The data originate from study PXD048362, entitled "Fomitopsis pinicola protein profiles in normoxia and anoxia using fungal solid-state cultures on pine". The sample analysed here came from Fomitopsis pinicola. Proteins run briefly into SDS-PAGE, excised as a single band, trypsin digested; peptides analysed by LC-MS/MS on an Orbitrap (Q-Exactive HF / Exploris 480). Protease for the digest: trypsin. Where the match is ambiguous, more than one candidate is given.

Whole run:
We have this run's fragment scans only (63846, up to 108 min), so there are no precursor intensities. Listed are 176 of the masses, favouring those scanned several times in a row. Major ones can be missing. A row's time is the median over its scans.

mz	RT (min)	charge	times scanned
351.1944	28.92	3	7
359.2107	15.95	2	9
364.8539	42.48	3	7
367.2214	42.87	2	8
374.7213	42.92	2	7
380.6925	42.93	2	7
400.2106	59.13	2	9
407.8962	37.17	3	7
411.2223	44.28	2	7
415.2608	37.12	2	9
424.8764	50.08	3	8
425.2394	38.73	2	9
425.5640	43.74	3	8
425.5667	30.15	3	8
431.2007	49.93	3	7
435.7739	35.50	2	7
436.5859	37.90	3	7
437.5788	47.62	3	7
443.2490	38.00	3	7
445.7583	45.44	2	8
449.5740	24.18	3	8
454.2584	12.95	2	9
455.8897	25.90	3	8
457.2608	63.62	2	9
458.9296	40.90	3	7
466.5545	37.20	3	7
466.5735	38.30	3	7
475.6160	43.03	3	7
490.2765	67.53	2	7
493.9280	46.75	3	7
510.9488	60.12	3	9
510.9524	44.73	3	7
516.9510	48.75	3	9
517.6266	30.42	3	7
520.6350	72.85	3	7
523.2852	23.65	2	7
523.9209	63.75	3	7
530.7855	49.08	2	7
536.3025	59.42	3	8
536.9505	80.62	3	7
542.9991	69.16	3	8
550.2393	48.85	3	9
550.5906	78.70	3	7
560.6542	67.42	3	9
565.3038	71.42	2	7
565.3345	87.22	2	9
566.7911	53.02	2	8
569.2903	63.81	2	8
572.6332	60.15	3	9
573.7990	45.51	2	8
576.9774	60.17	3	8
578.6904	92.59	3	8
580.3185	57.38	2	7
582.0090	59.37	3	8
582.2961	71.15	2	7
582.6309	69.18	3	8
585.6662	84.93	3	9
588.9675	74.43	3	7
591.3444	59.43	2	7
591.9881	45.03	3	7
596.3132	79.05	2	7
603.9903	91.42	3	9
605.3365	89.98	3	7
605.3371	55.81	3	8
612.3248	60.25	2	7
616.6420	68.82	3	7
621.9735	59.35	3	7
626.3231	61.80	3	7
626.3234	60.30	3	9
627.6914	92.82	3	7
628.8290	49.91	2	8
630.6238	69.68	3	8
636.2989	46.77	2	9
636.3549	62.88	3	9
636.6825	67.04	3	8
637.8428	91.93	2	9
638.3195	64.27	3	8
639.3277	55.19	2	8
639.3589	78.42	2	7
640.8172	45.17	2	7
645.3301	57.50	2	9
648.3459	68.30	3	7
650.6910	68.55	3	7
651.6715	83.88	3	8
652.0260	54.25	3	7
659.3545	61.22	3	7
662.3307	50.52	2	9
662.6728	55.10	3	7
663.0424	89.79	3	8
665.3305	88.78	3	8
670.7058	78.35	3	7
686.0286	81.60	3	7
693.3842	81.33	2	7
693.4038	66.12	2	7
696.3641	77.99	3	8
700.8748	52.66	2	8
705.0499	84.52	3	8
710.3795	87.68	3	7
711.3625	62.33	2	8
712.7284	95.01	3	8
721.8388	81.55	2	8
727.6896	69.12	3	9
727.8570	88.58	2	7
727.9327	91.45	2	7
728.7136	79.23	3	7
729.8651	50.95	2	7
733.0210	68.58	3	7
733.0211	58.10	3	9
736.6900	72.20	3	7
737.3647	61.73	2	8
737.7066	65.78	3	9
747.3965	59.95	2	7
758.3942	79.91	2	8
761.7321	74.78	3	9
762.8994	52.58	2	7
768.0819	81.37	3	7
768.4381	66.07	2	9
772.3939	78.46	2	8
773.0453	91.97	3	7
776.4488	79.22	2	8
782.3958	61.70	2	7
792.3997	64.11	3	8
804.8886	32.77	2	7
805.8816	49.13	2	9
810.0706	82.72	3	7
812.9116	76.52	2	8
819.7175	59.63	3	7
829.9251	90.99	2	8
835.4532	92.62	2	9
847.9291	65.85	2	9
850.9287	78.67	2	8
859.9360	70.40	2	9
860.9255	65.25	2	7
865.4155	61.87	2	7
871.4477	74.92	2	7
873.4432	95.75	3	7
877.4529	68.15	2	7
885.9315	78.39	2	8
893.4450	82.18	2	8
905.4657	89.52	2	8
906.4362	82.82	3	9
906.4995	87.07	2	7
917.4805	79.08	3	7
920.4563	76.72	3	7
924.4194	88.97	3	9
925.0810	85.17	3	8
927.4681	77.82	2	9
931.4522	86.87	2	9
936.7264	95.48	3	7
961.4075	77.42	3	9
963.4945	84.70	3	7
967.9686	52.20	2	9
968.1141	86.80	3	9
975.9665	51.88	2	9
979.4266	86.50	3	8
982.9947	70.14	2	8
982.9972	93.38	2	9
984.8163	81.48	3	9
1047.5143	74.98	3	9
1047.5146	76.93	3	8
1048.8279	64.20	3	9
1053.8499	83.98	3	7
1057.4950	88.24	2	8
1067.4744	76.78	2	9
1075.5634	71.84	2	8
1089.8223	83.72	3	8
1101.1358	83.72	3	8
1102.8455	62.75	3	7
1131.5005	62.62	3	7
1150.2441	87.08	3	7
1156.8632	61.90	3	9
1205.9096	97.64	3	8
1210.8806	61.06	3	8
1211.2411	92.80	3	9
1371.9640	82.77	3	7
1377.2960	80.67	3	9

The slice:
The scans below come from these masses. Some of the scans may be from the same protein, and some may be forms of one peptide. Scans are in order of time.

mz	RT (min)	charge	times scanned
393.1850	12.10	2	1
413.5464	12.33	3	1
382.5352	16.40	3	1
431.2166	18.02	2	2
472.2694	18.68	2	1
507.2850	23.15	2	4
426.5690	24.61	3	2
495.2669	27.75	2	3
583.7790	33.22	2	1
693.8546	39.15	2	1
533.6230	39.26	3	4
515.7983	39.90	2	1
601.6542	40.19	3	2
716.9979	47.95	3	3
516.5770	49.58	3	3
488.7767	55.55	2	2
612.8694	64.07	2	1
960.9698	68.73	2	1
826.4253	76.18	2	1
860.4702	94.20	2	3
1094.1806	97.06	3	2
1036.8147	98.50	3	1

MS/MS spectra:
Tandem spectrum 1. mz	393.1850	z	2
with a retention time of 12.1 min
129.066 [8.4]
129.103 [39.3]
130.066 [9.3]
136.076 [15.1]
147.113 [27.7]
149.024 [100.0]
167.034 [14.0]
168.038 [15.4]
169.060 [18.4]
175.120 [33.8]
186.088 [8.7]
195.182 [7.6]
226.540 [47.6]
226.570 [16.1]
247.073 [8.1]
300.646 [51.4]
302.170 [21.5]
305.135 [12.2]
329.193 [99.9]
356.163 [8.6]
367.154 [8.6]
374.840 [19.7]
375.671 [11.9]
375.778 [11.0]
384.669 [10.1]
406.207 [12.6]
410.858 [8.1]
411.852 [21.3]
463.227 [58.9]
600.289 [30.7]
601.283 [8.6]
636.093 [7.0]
Peptide call: no peptide assigned

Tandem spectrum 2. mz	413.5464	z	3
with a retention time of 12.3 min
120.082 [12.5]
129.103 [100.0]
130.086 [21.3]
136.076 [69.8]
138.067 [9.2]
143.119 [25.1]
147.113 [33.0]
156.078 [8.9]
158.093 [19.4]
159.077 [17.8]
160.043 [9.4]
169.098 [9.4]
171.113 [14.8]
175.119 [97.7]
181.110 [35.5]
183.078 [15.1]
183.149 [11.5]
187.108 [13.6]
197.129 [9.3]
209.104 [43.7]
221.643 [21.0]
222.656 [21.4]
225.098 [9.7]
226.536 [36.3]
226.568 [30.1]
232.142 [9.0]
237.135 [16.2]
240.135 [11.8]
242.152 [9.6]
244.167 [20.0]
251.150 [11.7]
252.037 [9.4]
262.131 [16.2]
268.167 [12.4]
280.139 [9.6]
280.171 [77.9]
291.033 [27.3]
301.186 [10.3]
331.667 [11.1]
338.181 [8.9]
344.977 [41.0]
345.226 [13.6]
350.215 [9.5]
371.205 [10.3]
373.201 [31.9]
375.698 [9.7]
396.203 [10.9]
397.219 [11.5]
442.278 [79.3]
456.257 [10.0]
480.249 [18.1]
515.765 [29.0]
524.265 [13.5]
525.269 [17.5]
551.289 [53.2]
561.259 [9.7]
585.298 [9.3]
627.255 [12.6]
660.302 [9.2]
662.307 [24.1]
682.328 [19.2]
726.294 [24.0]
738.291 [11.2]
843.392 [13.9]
Peptide call: HAAVDADDRLR
Probability correct: 99%
Close rivals: none
Source protein: NAD-binding protein (FOMPIDRAFT_162706, S8DME1, Fomitopsis schrenkii)
Annotation:
158.093  y1-NH3
175.119  y1
181.110  a2
209.104  b2
222.656  y3^2
242.152  internal AAV
262.131  b3-H2O
280.139  b3
280.171  y4^2
373.201  y6^2
480.249  y8^2
515.765  y9^2
551.289  y10^2
843.392  y7-NH3

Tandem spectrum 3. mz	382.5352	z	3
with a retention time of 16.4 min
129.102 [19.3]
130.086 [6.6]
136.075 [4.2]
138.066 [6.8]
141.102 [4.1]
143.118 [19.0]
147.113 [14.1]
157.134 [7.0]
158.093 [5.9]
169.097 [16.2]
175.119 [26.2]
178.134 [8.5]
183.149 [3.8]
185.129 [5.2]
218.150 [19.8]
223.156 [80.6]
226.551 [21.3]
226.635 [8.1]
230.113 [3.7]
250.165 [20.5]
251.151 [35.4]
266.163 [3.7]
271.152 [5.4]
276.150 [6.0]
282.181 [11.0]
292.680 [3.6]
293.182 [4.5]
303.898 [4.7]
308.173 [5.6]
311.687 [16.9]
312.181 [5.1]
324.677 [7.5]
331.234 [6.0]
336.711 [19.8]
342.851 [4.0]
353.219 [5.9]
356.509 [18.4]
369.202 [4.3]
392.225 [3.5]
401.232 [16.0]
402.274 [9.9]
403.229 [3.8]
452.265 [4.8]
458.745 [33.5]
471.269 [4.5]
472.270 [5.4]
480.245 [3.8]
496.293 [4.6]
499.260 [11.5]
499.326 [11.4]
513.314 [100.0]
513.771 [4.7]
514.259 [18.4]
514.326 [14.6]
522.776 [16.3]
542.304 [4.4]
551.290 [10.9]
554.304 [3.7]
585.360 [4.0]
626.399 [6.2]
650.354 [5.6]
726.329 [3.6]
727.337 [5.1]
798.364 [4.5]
Peptide call: TQDEIRVER
Probability correct: 99%
Close rivals: none
Source protein: L-lactate dehydrogenase (cytochrome) (FOMPIDRAFT_1058029, S8FSM8, Fomitopsis schrenkii)
Annotation:
158.093  y1-NH3
175.119  y1
230.113  b2
336.711  y5^2
392.225  y6-H2O^2
401.232  y6^2
403.229  y3
458.745  y7^2
513.771  y8-H2O^2
514.259  y8-NH3^2
522.776  y8^2
542.304  y4-NH3

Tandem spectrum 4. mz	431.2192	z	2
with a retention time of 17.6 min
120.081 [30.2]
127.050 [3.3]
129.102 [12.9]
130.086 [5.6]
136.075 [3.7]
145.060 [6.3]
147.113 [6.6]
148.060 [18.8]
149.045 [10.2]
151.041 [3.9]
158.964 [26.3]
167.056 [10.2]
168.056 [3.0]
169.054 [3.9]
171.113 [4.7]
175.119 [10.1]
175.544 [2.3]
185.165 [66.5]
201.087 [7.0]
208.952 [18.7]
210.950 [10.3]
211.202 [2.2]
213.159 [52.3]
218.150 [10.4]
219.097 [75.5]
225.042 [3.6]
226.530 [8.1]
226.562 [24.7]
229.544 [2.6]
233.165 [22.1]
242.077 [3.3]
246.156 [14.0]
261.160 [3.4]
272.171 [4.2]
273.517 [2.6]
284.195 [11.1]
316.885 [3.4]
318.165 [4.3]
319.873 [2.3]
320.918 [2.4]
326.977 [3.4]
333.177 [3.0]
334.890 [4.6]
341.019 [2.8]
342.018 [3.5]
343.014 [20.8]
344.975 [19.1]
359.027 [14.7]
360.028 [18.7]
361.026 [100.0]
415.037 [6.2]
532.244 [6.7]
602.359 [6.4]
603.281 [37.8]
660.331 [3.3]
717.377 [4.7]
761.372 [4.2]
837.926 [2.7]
Peptide call: GSDGLVDAK
Probability correct: 90%
Close rivals: none
Source protein: isopentenyl-diphosphate Delta-isomerase (FOMPIDRAFT_1114318, S8EM01, Fomitopsis schrenkii)
Annotation:
127.050  b2-H2O
129.102  y1-H2O
130.086  y1-NH3
145.060  b2
147.113  y1
218.150  y2
242.077  b3-H2O
333.177  y3
717.377  y7

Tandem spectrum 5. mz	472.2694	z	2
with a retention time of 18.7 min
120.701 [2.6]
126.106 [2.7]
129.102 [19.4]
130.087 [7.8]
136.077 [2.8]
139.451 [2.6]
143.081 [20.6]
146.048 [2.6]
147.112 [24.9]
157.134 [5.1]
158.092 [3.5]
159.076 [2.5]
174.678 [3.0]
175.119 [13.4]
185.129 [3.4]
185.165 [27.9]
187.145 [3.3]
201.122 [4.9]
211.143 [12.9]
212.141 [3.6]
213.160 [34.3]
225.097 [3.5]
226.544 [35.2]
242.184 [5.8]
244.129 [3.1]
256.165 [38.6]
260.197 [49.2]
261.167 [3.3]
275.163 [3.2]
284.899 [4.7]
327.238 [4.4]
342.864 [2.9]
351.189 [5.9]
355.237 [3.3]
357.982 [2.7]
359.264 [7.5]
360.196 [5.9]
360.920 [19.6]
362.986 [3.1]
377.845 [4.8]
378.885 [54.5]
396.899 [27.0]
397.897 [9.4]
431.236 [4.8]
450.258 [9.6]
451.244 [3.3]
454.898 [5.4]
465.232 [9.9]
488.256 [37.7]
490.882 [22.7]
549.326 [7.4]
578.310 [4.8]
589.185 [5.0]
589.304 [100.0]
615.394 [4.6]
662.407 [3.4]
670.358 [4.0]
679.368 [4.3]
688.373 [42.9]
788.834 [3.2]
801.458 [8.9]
Peptide call: AALVERER
Probability correct: 25%
Close rivals: none
Source protein: UBA domain-containing protein (FOMPIDRAFT_1121692, S8FHH9, Fomitopsis schrenkii), if the peptide is right
Annotation:
143.081  b2
158.092  y1-NH3
175.119  y1
256.165  b3
327.238  a4
355.237  b4
589.304  y4
670.358  y5-H2O
688.373  y5
801.458  y6
Probable co-eluting peptide: GRHVVLATIGSSSK (3+), giving y1 147.112, b3 351.189, b4 450.258, y5 465.232, b5 549.326, y6 578.310, b6 662.407

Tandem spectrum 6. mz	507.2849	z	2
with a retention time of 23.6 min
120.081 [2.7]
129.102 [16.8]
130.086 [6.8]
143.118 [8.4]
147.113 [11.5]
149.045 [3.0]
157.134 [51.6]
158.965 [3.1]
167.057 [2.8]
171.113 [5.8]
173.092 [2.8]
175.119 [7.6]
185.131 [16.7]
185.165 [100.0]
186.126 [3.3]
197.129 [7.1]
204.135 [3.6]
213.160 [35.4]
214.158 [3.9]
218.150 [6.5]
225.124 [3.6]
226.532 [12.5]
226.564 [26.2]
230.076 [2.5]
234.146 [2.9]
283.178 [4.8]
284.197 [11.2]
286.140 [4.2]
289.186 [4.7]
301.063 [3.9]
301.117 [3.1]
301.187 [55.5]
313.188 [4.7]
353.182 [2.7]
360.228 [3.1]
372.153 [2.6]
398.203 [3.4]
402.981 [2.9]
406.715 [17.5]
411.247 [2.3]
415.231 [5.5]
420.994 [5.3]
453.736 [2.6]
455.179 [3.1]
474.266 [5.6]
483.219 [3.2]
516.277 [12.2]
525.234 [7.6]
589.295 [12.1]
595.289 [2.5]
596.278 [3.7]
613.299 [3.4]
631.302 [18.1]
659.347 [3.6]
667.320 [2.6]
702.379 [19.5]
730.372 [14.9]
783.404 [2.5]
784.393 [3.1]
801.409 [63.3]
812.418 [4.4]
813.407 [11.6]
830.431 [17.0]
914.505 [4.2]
Peptide call: VIAVDTNPGK
Probability correct: 99%
Close rivals: none
Source protein: S-(hydroxymethyl)glutathione dehydrogenase (FOMPIDRAFT_1022702, S8EE42, Fomitopsis schrenkii)
Annotation:
129.102  y1-H2O
130.086  y1-NH3
143.118  internal AV-CO
147.113  y1
171.113  internal AV
185.165  a2
186.126  y2-H2O
204.135  y2
213.160  b2
283.178  y3-H2O
284.197  b3
286.140  internal AVD
301.187  y3
398.203  y4-NH3
415.231  y4
516.277  y5
613.299  y6-H2O
631.302  y6
730.372  y7
783.404  y8-H2O
801.409  y8

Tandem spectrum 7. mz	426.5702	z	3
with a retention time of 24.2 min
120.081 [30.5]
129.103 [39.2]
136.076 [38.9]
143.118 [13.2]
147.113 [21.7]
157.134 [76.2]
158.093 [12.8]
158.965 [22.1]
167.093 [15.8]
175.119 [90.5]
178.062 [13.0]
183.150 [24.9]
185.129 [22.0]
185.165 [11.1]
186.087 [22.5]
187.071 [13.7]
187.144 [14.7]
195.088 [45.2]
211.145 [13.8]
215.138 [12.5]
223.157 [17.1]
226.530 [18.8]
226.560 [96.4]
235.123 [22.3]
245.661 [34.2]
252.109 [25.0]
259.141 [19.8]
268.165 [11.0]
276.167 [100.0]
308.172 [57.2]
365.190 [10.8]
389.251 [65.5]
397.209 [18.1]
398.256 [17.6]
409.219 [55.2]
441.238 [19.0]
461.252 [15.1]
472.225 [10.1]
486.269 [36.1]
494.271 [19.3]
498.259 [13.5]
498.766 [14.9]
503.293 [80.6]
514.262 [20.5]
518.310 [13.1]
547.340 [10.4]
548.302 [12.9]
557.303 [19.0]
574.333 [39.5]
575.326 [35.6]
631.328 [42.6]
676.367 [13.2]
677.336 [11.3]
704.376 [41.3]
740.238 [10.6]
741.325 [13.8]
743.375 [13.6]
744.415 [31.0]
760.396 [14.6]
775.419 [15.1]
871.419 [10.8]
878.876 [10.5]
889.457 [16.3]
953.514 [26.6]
Peptide call: LGHPLGEANITR
Probability correct: 99%
Close rivals: none
Source protein: L-lactate dehydrogenase (cytochrome) (FOMPIDRAFT_1058029, S8FSM8, Fomitopsis schrenkii)
Annotation:
143.118  a2
158.093  y1-NH3
167.093  internal GH-CO
175.119  y1
183.150  internal PL-CO
186.087  internal AN
187.071  internal GE
187.144  internal IT-CO
195.088  internal GH
211.145  internal PL
215.138  internal IT
259.141  y2-NH3
268.165  internal PLG
276.167  y2
308.172  b3
389.251  y3
397.209  internal PLGE
486.269  y4-NH3
503.293  y4
518.310  b5
547.340  a6
557.303  y5-NH3
574.333  y5
575.326  b6
704.376  b7
743.375  y7-NH3
760.396  y7
775.419  b8
889.457  b9
953.514  y9-NH3

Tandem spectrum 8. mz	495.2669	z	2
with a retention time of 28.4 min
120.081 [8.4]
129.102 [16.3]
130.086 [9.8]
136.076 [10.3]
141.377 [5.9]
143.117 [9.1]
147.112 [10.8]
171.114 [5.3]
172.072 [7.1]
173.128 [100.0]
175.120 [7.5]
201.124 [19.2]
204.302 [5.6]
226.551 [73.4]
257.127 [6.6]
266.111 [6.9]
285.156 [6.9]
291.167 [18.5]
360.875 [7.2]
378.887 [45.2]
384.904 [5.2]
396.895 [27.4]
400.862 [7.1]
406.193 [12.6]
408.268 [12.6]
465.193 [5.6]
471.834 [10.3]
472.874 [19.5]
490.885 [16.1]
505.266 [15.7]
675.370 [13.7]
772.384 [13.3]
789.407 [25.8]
Peptide call: SLNGIVDGSK
Probability correct: 99%
Close rivals: none
Source protein: isopentenyl-diphosphate Delta-isomerase (FOMPIDRAFT_1114318, S8EM01, Fomitopsis schrenkii)
Annotation:
129.102  y1-H2O
130.086  y1-NH3
143.117  internal GI-CO
147.112  y1
171.114  internal GI
172.072  internal NG
173.128  a2
201.124  b2
285.156  internal LNG
291.167  y3
406.193  y4
505.266  y5
675.370  y7
772.384  y8-NH3
789.407  y8

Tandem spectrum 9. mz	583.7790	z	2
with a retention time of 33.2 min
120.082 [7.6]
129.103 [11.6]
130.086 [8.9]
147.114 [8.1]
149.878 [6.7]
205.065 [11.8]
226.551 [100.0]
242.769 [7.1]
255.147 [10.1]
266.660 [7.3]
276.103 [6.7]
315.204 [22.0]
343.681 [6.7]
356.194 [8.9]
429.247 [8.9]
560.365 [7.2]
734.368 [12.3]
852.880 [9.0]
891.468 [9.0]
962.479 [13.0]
Peptide call: M(ox)GATDFVNPAK
Probability correct: 99%
Close rivals: none
Source protein: S-(hydroxymethyl)glutathione dehydrogenase (FOMPIDRAFT_1022702, S8EE42, Fomitopsis schrenkii)
Annotation:
120.082  imm. F
129.103  y1-H2O
130.086  y1-NH3
147.114  y1
205.065  b2
276.103  b3
315.204  y3
429.247  y4
891.468  y8

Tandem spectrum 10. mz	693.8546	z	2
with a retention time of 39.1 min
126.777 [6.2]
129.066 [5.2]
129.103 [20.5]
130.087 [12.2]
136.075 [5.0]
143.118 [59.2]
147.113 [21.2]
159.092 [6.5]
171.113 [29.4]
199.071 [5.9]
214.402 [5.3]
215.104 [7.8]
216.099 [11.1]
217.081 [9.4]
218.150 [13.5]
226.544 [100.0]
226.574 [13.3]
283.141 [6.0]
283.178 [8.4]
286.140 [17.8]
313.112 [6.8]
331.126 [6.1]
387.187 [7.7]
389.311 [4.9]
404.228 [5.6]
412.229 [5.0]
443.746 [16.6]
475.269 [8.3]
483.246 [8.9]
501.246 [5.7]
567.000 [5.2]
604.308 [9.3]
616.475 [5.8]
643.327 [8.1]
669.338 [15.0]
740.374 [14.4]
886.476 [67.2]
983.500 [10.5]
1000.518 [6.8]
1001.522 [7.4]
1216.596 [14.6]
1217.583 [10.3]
Peptide call: AVDTNPGKEAWAK
Probability correct: 99%
Close rivals: none
Source protein: S-(hydroxymethyl)glutathione dehydrogenase (FOMPIDRAFT_1022702, S8EE42, Fomitopsis schrenkii)
Annotation:
129.103  y1-H2O
130.087  y1-NH3
143.118  a2
147.113  y1
159.092  imm. W
171.113  b2
199.071  internal DT-H2O
215.104  internal VD
216.099  internal TN
217.081  internal DT
218.150  y2
283.178  internal PGK
286.140  b3
313.112  internal DTN-H2O
331.126  internal DTN
387.187  b4
404.228  y3
443.746  y8^2
475.269  y4
604.308  y5
669.338  internal PGKEAW
886.476  y8
983.500  y9-NH3
1000.518  y9
1001.522  y9 13C
1216.596  y11

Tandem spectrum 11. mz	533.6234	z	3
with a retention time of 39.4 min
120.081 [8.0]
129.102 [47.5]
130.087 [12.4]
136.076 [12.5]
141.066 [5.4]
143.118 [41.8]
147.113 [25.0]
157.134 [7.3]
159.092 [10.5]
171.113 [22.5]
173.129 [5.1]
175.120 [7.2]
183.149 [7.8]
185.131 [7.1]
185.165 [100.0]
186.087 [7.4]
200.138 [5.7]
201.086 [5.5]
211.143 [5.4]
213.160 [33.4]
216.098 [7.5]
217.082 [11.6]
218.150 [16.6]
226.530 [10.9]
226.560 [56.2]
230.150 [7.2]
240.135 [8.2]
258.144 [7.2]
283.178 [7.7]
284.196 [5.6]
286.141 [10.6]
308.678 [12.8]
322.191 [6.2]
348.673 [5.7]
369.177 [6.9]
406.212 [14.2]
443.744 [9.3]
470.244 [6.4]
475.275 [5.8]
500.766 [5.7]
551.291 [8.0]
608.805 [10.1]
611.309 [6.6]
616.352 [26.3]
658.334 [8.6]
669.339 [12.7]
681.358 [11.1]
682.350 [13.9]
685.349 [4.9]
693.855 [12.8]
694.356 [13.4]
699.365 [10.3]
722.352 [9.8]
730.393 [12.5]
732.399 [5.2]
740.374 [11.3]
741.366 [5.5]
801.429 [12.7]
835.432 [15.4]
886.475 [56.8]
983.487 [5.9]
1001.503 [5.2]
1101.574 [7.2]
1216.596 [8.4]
Relative to scan 10, the neutral mass is about 212.15 Da heavier. The peaks in common include that scan's y1, y2, y4, y8, y8^2 and y11.
Peptide call: VIAVDTNPGKEAWAK
Probability correct: 99%
Close rivals: none
Source protein: S-(hydroxymethyl)glutathione dehydrogenase (FOMPIDRAFT_1022702, S8EE42, Fomitopsis schrenkii)
Annotation:
129.102  y1-H2O
130.087  y1-NH3
143.118  internal AV-CO
147.113  y1
159.092  imm. W
171.113  internal AV
185.165  a2
200.138  y2-H2O
201.086  internal EA
213.160  b2
216.098  internal TN
217.082  internal DT
218.150  y2
230.150  internal KE-CO
240.135  internal KE-H2O
258.144  internal KE
283.178  internal PGK
284.196  b3
286.141  internal AVD
443.744  y8^2
475.275  y4
500.766  y9^2
551.291  y10^2
608.805  y11^2
658.334  y12^2
669.339  internal PGKEAW
682.350  b13-H2O^2
685.349  y13-NH3^2
693.855  y13^2
694.356  y13^2 13C
732.399  y6
886.475  y8
983.487  y9-NH3
1101.574  y10
1216.596  y11

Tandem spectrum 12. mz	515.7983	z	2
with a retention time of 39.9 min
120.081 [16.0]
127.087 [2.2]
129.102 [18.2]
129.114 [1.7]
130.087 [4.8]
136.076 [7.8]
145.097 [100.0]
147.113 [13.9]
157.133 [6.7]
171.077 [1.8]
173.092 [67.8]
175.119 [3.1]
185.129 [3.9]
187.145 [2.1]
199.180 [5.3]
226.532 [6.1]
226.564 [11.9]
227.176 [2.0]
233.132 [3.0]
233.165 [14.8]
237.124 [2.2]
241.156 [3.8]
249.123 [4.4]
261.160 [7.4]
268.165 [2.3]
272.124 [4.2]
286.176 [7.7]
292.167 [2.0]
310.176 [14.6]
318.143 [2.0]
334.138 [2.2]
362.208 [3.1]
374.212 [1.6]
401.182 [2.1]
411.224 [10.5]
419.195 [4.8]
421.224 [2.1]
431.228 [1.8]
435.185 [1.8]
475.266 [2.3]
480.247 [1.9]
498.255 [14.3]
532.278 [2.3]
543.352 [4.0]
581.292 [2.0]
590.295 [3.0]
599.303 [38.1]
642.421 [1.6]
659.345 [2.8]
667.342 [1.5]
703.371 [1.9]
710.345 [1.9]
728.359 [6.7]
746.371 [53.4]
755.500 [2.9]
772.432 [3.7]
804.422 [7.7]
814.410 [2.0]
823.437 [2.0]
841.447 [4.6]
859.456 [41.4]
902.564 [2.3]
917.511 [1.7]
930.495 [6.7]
Peptide call: ILTLDATQR
Probability correct: 90%
Close rivals: none
Source protein: non-specific serine/threonine protein kinase (FOMPIDRAFT_1032387, S8DT84, Fomitopsis schrenkii)
Annotation:
129.114  imm. R
175.119  y1
199.180  a2
227.176  b2
475.266  y4
590.295  y5
703.371  y6
804.422  y7
917.511  y8
Probable co-eluting peptide: TALFTSTYK (2+), giving y1 147.113, b2 173.092, b3 286.176, y2 310.176, y3 411.224, y4 498.255, y5 599.303, y6 746.371, y7 859.456, y8 930.495

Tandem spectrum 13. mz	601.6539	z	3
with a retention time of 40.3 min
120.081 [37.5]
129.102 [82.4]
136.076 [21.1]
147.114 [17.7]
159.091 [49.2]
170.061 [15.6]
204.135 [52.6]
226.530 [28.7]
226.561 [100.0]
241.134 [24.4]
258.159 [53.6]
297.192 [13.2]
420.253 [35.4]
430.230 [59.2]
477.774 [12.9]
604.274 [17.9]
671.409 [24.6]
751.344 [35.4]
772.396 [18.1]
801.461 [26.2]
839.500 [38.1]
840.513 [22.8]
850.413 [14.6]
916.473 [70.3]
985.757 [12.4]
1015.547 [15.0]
Peptide call: KMGATDFVNPAKLPEGK
Probability correct: 99%
Close rivals: none
Source protein: S-(hydroxymethyl)glutathione dehydrogenase (FOMPIDRAFT_1022702, S8EE42, Fomitopsis schrenkii)
Annotation:
120.081  imm. F
129.102  y1-H2O
147.114  y1
204.135  y2
297.192  internal PAK
420.253  y8^2
430.230  y4
604.274  b6
671.409  y6
751.344  b7
839.500  y8
850.413  b8

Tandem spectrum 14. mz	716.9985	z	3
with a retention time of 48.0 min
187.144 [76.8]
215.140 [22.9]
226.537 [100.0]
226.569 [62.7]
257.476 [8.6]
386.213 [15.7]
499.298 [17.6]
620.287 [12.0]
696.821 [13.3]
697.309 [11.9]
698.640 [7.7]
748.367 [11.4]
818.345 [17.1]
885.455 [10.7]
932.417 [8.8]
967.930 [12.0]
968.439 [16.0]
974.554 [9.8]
Peptide call: TLADINEGFGDMHKGDC(cam)IR
Probability correct: 90%
Close rivals: none
Source protein: S-(hydroxymethyl)glutathione dehydrogenase (FOMPIDRAFT_1022702, S8EE42, Fomitopsis schrenkii)
Annotation:
187.144  a2
215.140  b2
620.287  y5
696.821  y12^2
748.367  y6
818.345  y14^2
885.455  y7
932.417  y16^2
967.930  y17^2
968.439  y17^2 13C

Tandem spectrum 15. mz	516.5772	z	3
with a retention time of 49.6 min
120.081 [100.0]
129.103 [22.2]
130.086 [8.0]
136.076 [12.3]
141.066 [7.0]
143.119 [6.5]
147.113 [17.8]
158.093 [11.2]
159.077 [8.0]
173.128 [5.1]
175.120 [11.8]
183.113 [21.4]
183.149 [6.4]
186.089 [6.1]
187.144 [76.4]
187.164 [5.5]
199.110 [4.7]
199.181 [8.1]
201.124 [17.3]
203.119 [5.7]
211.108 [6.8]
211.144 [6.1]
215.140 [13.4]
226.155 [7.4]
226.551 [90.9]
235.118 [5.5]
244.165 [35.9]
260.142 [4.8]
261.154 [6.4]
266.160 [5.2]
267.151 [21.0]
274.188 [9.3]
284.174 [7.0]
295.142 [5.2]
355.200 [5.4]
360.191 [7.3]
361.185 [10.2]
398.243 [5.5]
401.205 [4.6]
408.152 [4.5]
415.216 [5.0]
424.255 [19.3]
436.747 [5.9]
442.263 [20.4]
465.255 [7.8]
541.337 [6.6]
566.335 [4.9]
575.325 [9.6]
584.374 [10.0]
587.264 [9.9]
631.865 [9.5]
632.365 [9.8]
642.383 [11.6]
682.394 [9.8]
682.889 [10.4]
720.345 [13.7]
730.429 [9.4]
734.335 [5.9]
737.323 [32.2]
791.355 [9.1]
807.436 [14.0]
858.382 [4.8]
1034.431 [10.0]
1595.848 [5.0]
Peptide call: TLADINEGFGDMHK
Probability correct: 99%
Close rivals: none
Source protein: S-(hydroxymethyl)glutathione dehydrogenase (FOMPIDRAFT_1022702, S8EE42, Fomitopsis schrenkii)
Annotation:
120.081  imm. F
129.103  y1-H2O
130.086  y1-NH3
147.113  y1
187.144  a2
215.140  b2
266.160  y2-H2O
267.151  y2-NH3
284.174  y2
401.205  b4
415.216  y3
587.264  y5
734.335  y6
791.355  y7
1034.431  y9

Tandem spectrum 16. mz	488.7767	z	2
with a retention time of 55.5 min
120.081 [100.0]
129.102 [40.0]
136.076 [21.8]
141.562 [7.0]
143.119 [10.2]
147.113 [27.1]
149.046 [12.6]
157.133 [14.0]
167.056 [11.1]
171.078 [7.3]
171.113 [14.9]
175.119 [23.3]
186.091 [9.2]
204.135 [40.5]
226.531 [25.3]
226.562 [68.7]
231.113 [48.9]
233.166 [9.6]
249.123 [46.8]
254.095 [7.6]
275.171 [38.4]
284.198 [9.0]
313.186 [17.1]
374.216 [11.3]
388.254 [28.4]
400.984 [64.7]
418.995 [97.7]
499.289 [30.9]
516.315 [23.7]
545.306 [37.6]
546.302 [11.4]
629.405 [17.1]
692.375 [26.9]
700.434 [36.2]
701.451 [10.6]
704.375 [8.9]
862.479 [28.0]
Peptide call: not identified

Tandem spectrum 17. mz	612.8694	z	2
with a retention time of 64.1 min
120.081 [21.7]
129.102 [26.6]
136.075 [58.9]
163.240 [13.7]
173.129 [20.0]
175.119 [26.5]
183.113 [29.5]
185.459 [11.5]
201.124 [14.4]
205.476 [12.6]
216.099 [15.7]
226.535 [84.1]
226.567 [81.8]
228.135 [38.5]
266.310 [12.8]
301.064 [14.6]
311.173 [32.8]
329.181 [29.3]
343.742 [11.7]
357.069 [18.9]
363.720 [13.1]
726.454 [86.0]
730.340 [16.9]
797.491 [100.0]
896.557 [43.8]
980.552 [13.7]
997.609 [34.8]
Peptide call: LNTVAPLEVIR
Probability correct: 99%
Close rivals: none
Source protein: NAD-binding protein (FOMPIDRAFT_162706, S8DME1, Fomitopsis schrenkii)
Annotation:
173.129  internal TV-CO
175.119  y1
183.113  internal TV-H2O
201.124  internal TV
216.099  internal NT
228.135  b2
311.173  b3-H2O
329.181  b3
726.454  y6
797.491  y7
896.557  y8
997.609  y9

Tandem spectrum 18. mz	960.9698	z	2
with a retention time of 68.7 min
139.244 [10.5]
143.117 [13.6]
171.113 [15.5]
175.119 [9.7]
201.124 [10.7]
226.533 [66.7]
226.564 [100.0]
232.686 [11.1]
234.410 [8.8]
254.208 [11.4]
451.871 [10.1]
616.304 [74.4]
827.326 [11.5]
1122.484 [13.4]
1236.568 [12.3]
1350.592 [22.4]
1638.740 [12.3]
Peptide call: AVLSSIDLNNYDPEQSR
Probability correct: 90%
Close rivals: none
Source protein: isopentenyl-diphosphate Delta-isomerase (FOMPIDRAFT_1114318, S8EM01, Fomitopsis schrenkii)
Annotation:
143.117  a2
171.113  b2
175.119  y1
616.304  y5
1122.484  y9
1350.592  y11

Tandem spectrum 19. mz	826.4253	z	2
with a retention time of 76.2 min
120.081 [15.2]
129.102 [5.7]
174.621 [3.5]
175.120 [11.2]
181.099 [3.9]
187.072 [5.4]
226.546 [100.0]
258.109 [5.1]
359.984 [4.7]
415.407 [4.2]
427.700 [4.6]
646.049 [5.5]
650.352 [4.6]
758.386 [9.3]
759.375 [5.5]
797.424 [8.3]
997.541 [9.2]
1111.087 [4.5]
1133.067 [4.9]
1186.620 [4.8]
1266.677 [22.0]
Peptide call: AGEQPTASLFGAYALR
Probability correct: 90%
Close rivals: none
Source protein: non-specific serine/threonine protein kinase (FOMPIDRAFT_1032387, S8DT84, Fomitopsis schrenkii)
Annotation:
120.081  imm. F
175.120  y1
258.109  b3
650.352  y6
797.424  y7
997.541  y9
1266.677  y12

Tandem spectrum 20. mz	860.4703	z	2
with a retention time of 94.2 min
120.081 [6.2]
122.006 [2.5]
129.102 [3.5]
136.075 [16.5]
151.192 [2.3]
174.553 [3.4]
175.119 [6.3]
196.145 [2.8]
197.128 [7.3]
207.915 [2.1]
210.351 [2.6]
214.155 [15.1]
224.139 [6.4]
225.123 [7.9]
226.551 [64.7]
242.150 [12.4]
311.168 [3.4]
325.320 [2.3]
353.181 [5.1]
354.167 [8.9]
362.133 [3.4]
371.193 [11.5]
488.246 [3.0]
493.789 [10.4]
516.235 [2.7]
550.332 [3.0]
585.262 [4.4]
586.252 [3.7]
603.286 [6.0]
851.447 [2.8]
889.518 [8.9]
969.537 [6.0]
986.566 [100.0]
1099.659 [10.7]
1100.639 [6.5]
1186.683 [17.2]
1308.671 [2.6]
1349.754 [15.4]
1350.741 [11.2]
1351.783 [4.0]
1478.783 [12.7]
Peptide call: QLEYSLPPLEVLYR
Probability correct: 99%
Close rivals: none
Source protein: L-lactate dehydrogenase (cytochrome) (FOMPIDRAFT_1058029, S8FSM8, Fomitopsis schrenkii)
Annotation:
136.075  imm. Y
175.119  y1
214.155  a2
224.139  b2-H2O
225.123  b2-NH3
242.150  b2
353.181  b3-H2O
354.167  b3-NH3
371.193  b3
493.789  y8^2
550.332  y4
603.286  b5-H2O
889.518  y7
969.537  y8-NH3
986.566  y8
1099.659  y9
1186.683  y10
1349.754  y11
1478.783  y12

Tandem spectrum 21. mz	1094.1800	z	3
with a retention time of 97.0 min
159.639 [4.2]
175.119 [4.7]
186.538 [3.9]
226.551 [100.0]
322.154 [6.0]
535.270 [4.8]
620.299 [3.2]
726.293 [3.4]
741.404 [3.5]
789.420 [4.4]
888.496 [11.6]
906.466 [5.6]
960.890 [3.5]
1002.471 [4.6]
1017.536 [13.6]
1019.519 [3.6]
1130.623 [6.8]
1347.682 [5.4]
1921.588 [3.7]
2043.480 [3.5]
Peptide call: RIQDYLVEITDGGLDYTFDC(cam)TGNVNVM(ox)R
Probability correct: 90%
Close rivals: none
Source protein: S-(hydroxymethyl)glutathione dehydrogenase (FOMPIDRAFT_1022702, S8EE42, Fomitopsis schrenkii)
Annotation:
175.119  y1
322.154  y2
535.270  y4
741.404  y7-CH4SO
789.420  b6
888.496  b7
1017.536  b8
1130.623  b9

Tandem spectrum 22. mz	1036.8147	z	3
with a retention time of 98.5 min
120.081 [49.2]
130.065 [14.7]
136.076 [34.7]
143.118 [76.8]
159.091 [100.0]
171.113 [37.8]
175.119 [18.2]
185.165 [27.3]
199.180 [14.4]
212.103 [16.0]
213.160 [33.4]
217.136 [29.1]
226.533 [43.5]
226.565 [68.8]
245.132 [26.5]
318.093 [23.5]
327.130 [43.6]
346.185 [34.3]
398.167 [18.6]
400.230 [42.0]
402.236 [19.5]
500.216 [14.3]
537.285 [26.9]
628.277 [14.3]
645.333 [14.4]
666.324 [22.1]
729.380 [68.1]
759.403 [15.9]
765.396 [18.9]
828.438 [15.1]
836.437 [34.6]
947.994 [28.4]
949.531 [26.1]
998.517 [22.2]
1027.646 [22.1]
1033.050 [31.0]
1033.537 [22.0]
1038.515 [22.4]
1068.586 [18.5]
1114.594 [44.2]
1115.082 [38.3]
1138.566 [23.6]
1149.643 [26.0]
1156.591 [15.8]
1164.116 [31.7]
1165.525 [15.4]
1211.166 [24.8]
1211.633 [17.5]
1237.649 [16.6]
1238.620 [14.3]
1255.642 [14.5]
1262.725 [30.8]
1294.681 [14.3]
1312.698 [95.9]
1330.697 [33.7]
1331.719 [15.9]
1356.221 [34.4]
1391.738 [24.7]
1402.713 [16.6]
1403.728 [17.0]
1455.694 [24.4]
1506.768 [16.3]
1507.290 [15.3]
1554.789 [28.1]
Peptide call: IQDYLVEITDGGLDYTFDC(cam)TGNVNVMR
Probability correct: 60%
Close rivals: none
Source protein: S-(hydroxymethyl)glutathione dehydrogenase (FOMPIDRAFT_1022702, S8EE42, Fomitopsis schrenkii), if the peptide is right
Annotation:
120.081  imm. F
136.076  imm. Y
175.119  y1
1165.525  y10

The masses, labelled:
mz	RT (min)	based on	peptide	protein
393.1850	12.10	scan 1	not assigned	-
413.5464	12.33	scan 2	HAAVDADDRLR	NAD-binding protein (S8DME1)
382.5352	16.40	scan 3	TQDEIRVER	L-lactate dehydrogenase (cytochrome) (S8FSM8)
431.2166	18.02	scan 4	GSDGLVDAK	isopentenyl-diphosphate Delta-isomerase (S8EM01)
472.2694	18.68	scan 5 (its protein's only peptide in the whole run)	AALVERER (only a guess)	UBA domain-containing protein (S8FHH9), if the peptide is right (rests on one peptide)
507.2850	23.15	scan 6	VIAVDTNPGK	S-(hydroxymethyl)glutathione dehydrogenase (S8EE42)
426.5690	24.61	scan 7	LGHPLGEANITR	L-lactate dehydrogenase (cytochrome) (S8FSM8)
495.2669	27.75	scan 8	SLNGIVDGSK	isopentenyl-diphosphate Delta-isomerase (S8EM01)
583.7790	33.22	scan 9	M(ox)GATDFVNPAK	S-(hydroxymethyl)glutathione dehydrogenase (S8EE42)
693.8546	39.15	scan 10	AVDTNPGKEAWAK	S-(hydroxymethyl)glutathione dehydrogenase (S8EE42)
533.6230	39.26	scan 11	VIAVDTNPGKEAWAK	S-(hydroxymethyl)glutathione dehydrogenase (S8EE42)
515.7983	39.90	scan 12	ILTLDATQR	non-specific serine/threonine protein kinase (S8DT84)
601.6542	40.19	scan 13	KMGATDFVNPAKLPEGK	S-(hydroxymethyl)glutathione dehydrogenase (S8EE42)
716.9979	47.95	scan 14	TLADINEGFGDMHKGDC(cam)IR	S-(hydroxymethyl)glutathione dehydrogenase (S8EE42)
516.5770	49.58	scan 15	TLADINEGFGDMHK	S-(hydroxymethyl)glutathione dehydrogenase (S8EE42)
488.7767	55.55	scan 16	not assigned	-
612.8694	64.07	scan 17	LNTVAPLEVIR	NAD-binding protein (S8DME1)
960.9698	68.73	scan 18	AVLSSIDLNNYDPEQSR	isopentenyl-diphosphate Delta-isomerase (S8EM01)
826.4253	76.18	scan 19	AGEQPTASLFGAYALR	non-specific serine/threonine protein kinase (S8DT84)
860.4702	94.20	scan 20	QLEYSLPPLEVLYR	L-lactate dehydrogenase (cytochrome) (S8FSM8)
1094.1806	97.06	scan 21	RIQDYLVEITDGGLDYTFDC(cam)TGNVNVM(ox)R	S-(hydroxymethyl)glutathione dehydrogenase (S8EE42)
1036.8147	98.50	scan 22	IQDYLVEITDGGLDYTFDC(cam)TGNVNVMR (uncertain)	S-(hydroxymethyl)glutathione dehydrogenase (S8EE42), if the peptide is right

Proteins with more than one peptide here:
- Scans 2 and 17: 2 peptides of NAD-binding protein (FOMPIDRAFT_162706, S8DME1, Fomitopsis schrenkii). These scans cover residues 69-79 and 113-123 of its 249 residues.
- Scans 3, 7 and 20: 3 peptides of L-lactate dehydrogenase (cytochrome) (FOMPIDRAFT_1058029, S8FSM8, Fomitopsis schrenkii). These scans cover residues 96-104, 195-206 and 393-406 of its 504 residues.
- Scans 4, 8 and 18: 3 peptides of isopentenyl-diphosphate Delta-isomerase (FOMPIDRAFT_1114318, S8EM01, Fomitopsis schrenkii). These scans cover residues 11-27 and 228-246 of its 251 residues.
- Scans 6, 9, 10, 11, 13, 14, 15 and 21: 8 peptides of S-(hydroxymethyl)glutathione dehydrogenase (FOMPIDRAFT_1022702, S8EE42, Fomitopsis schrenkii). These scans cover residues 220-279 and 354-372 of its 378 residues. Scan 22 may belong here too.
- Scans 12 and 19: 2 peptides of non-specific serine/threonine protein kinase (FOMPIDRAFT_1032387, S8DT84, Fomitopsis schrenkii). These scans cover residues 64-72 and 242-257 of its 401 residues.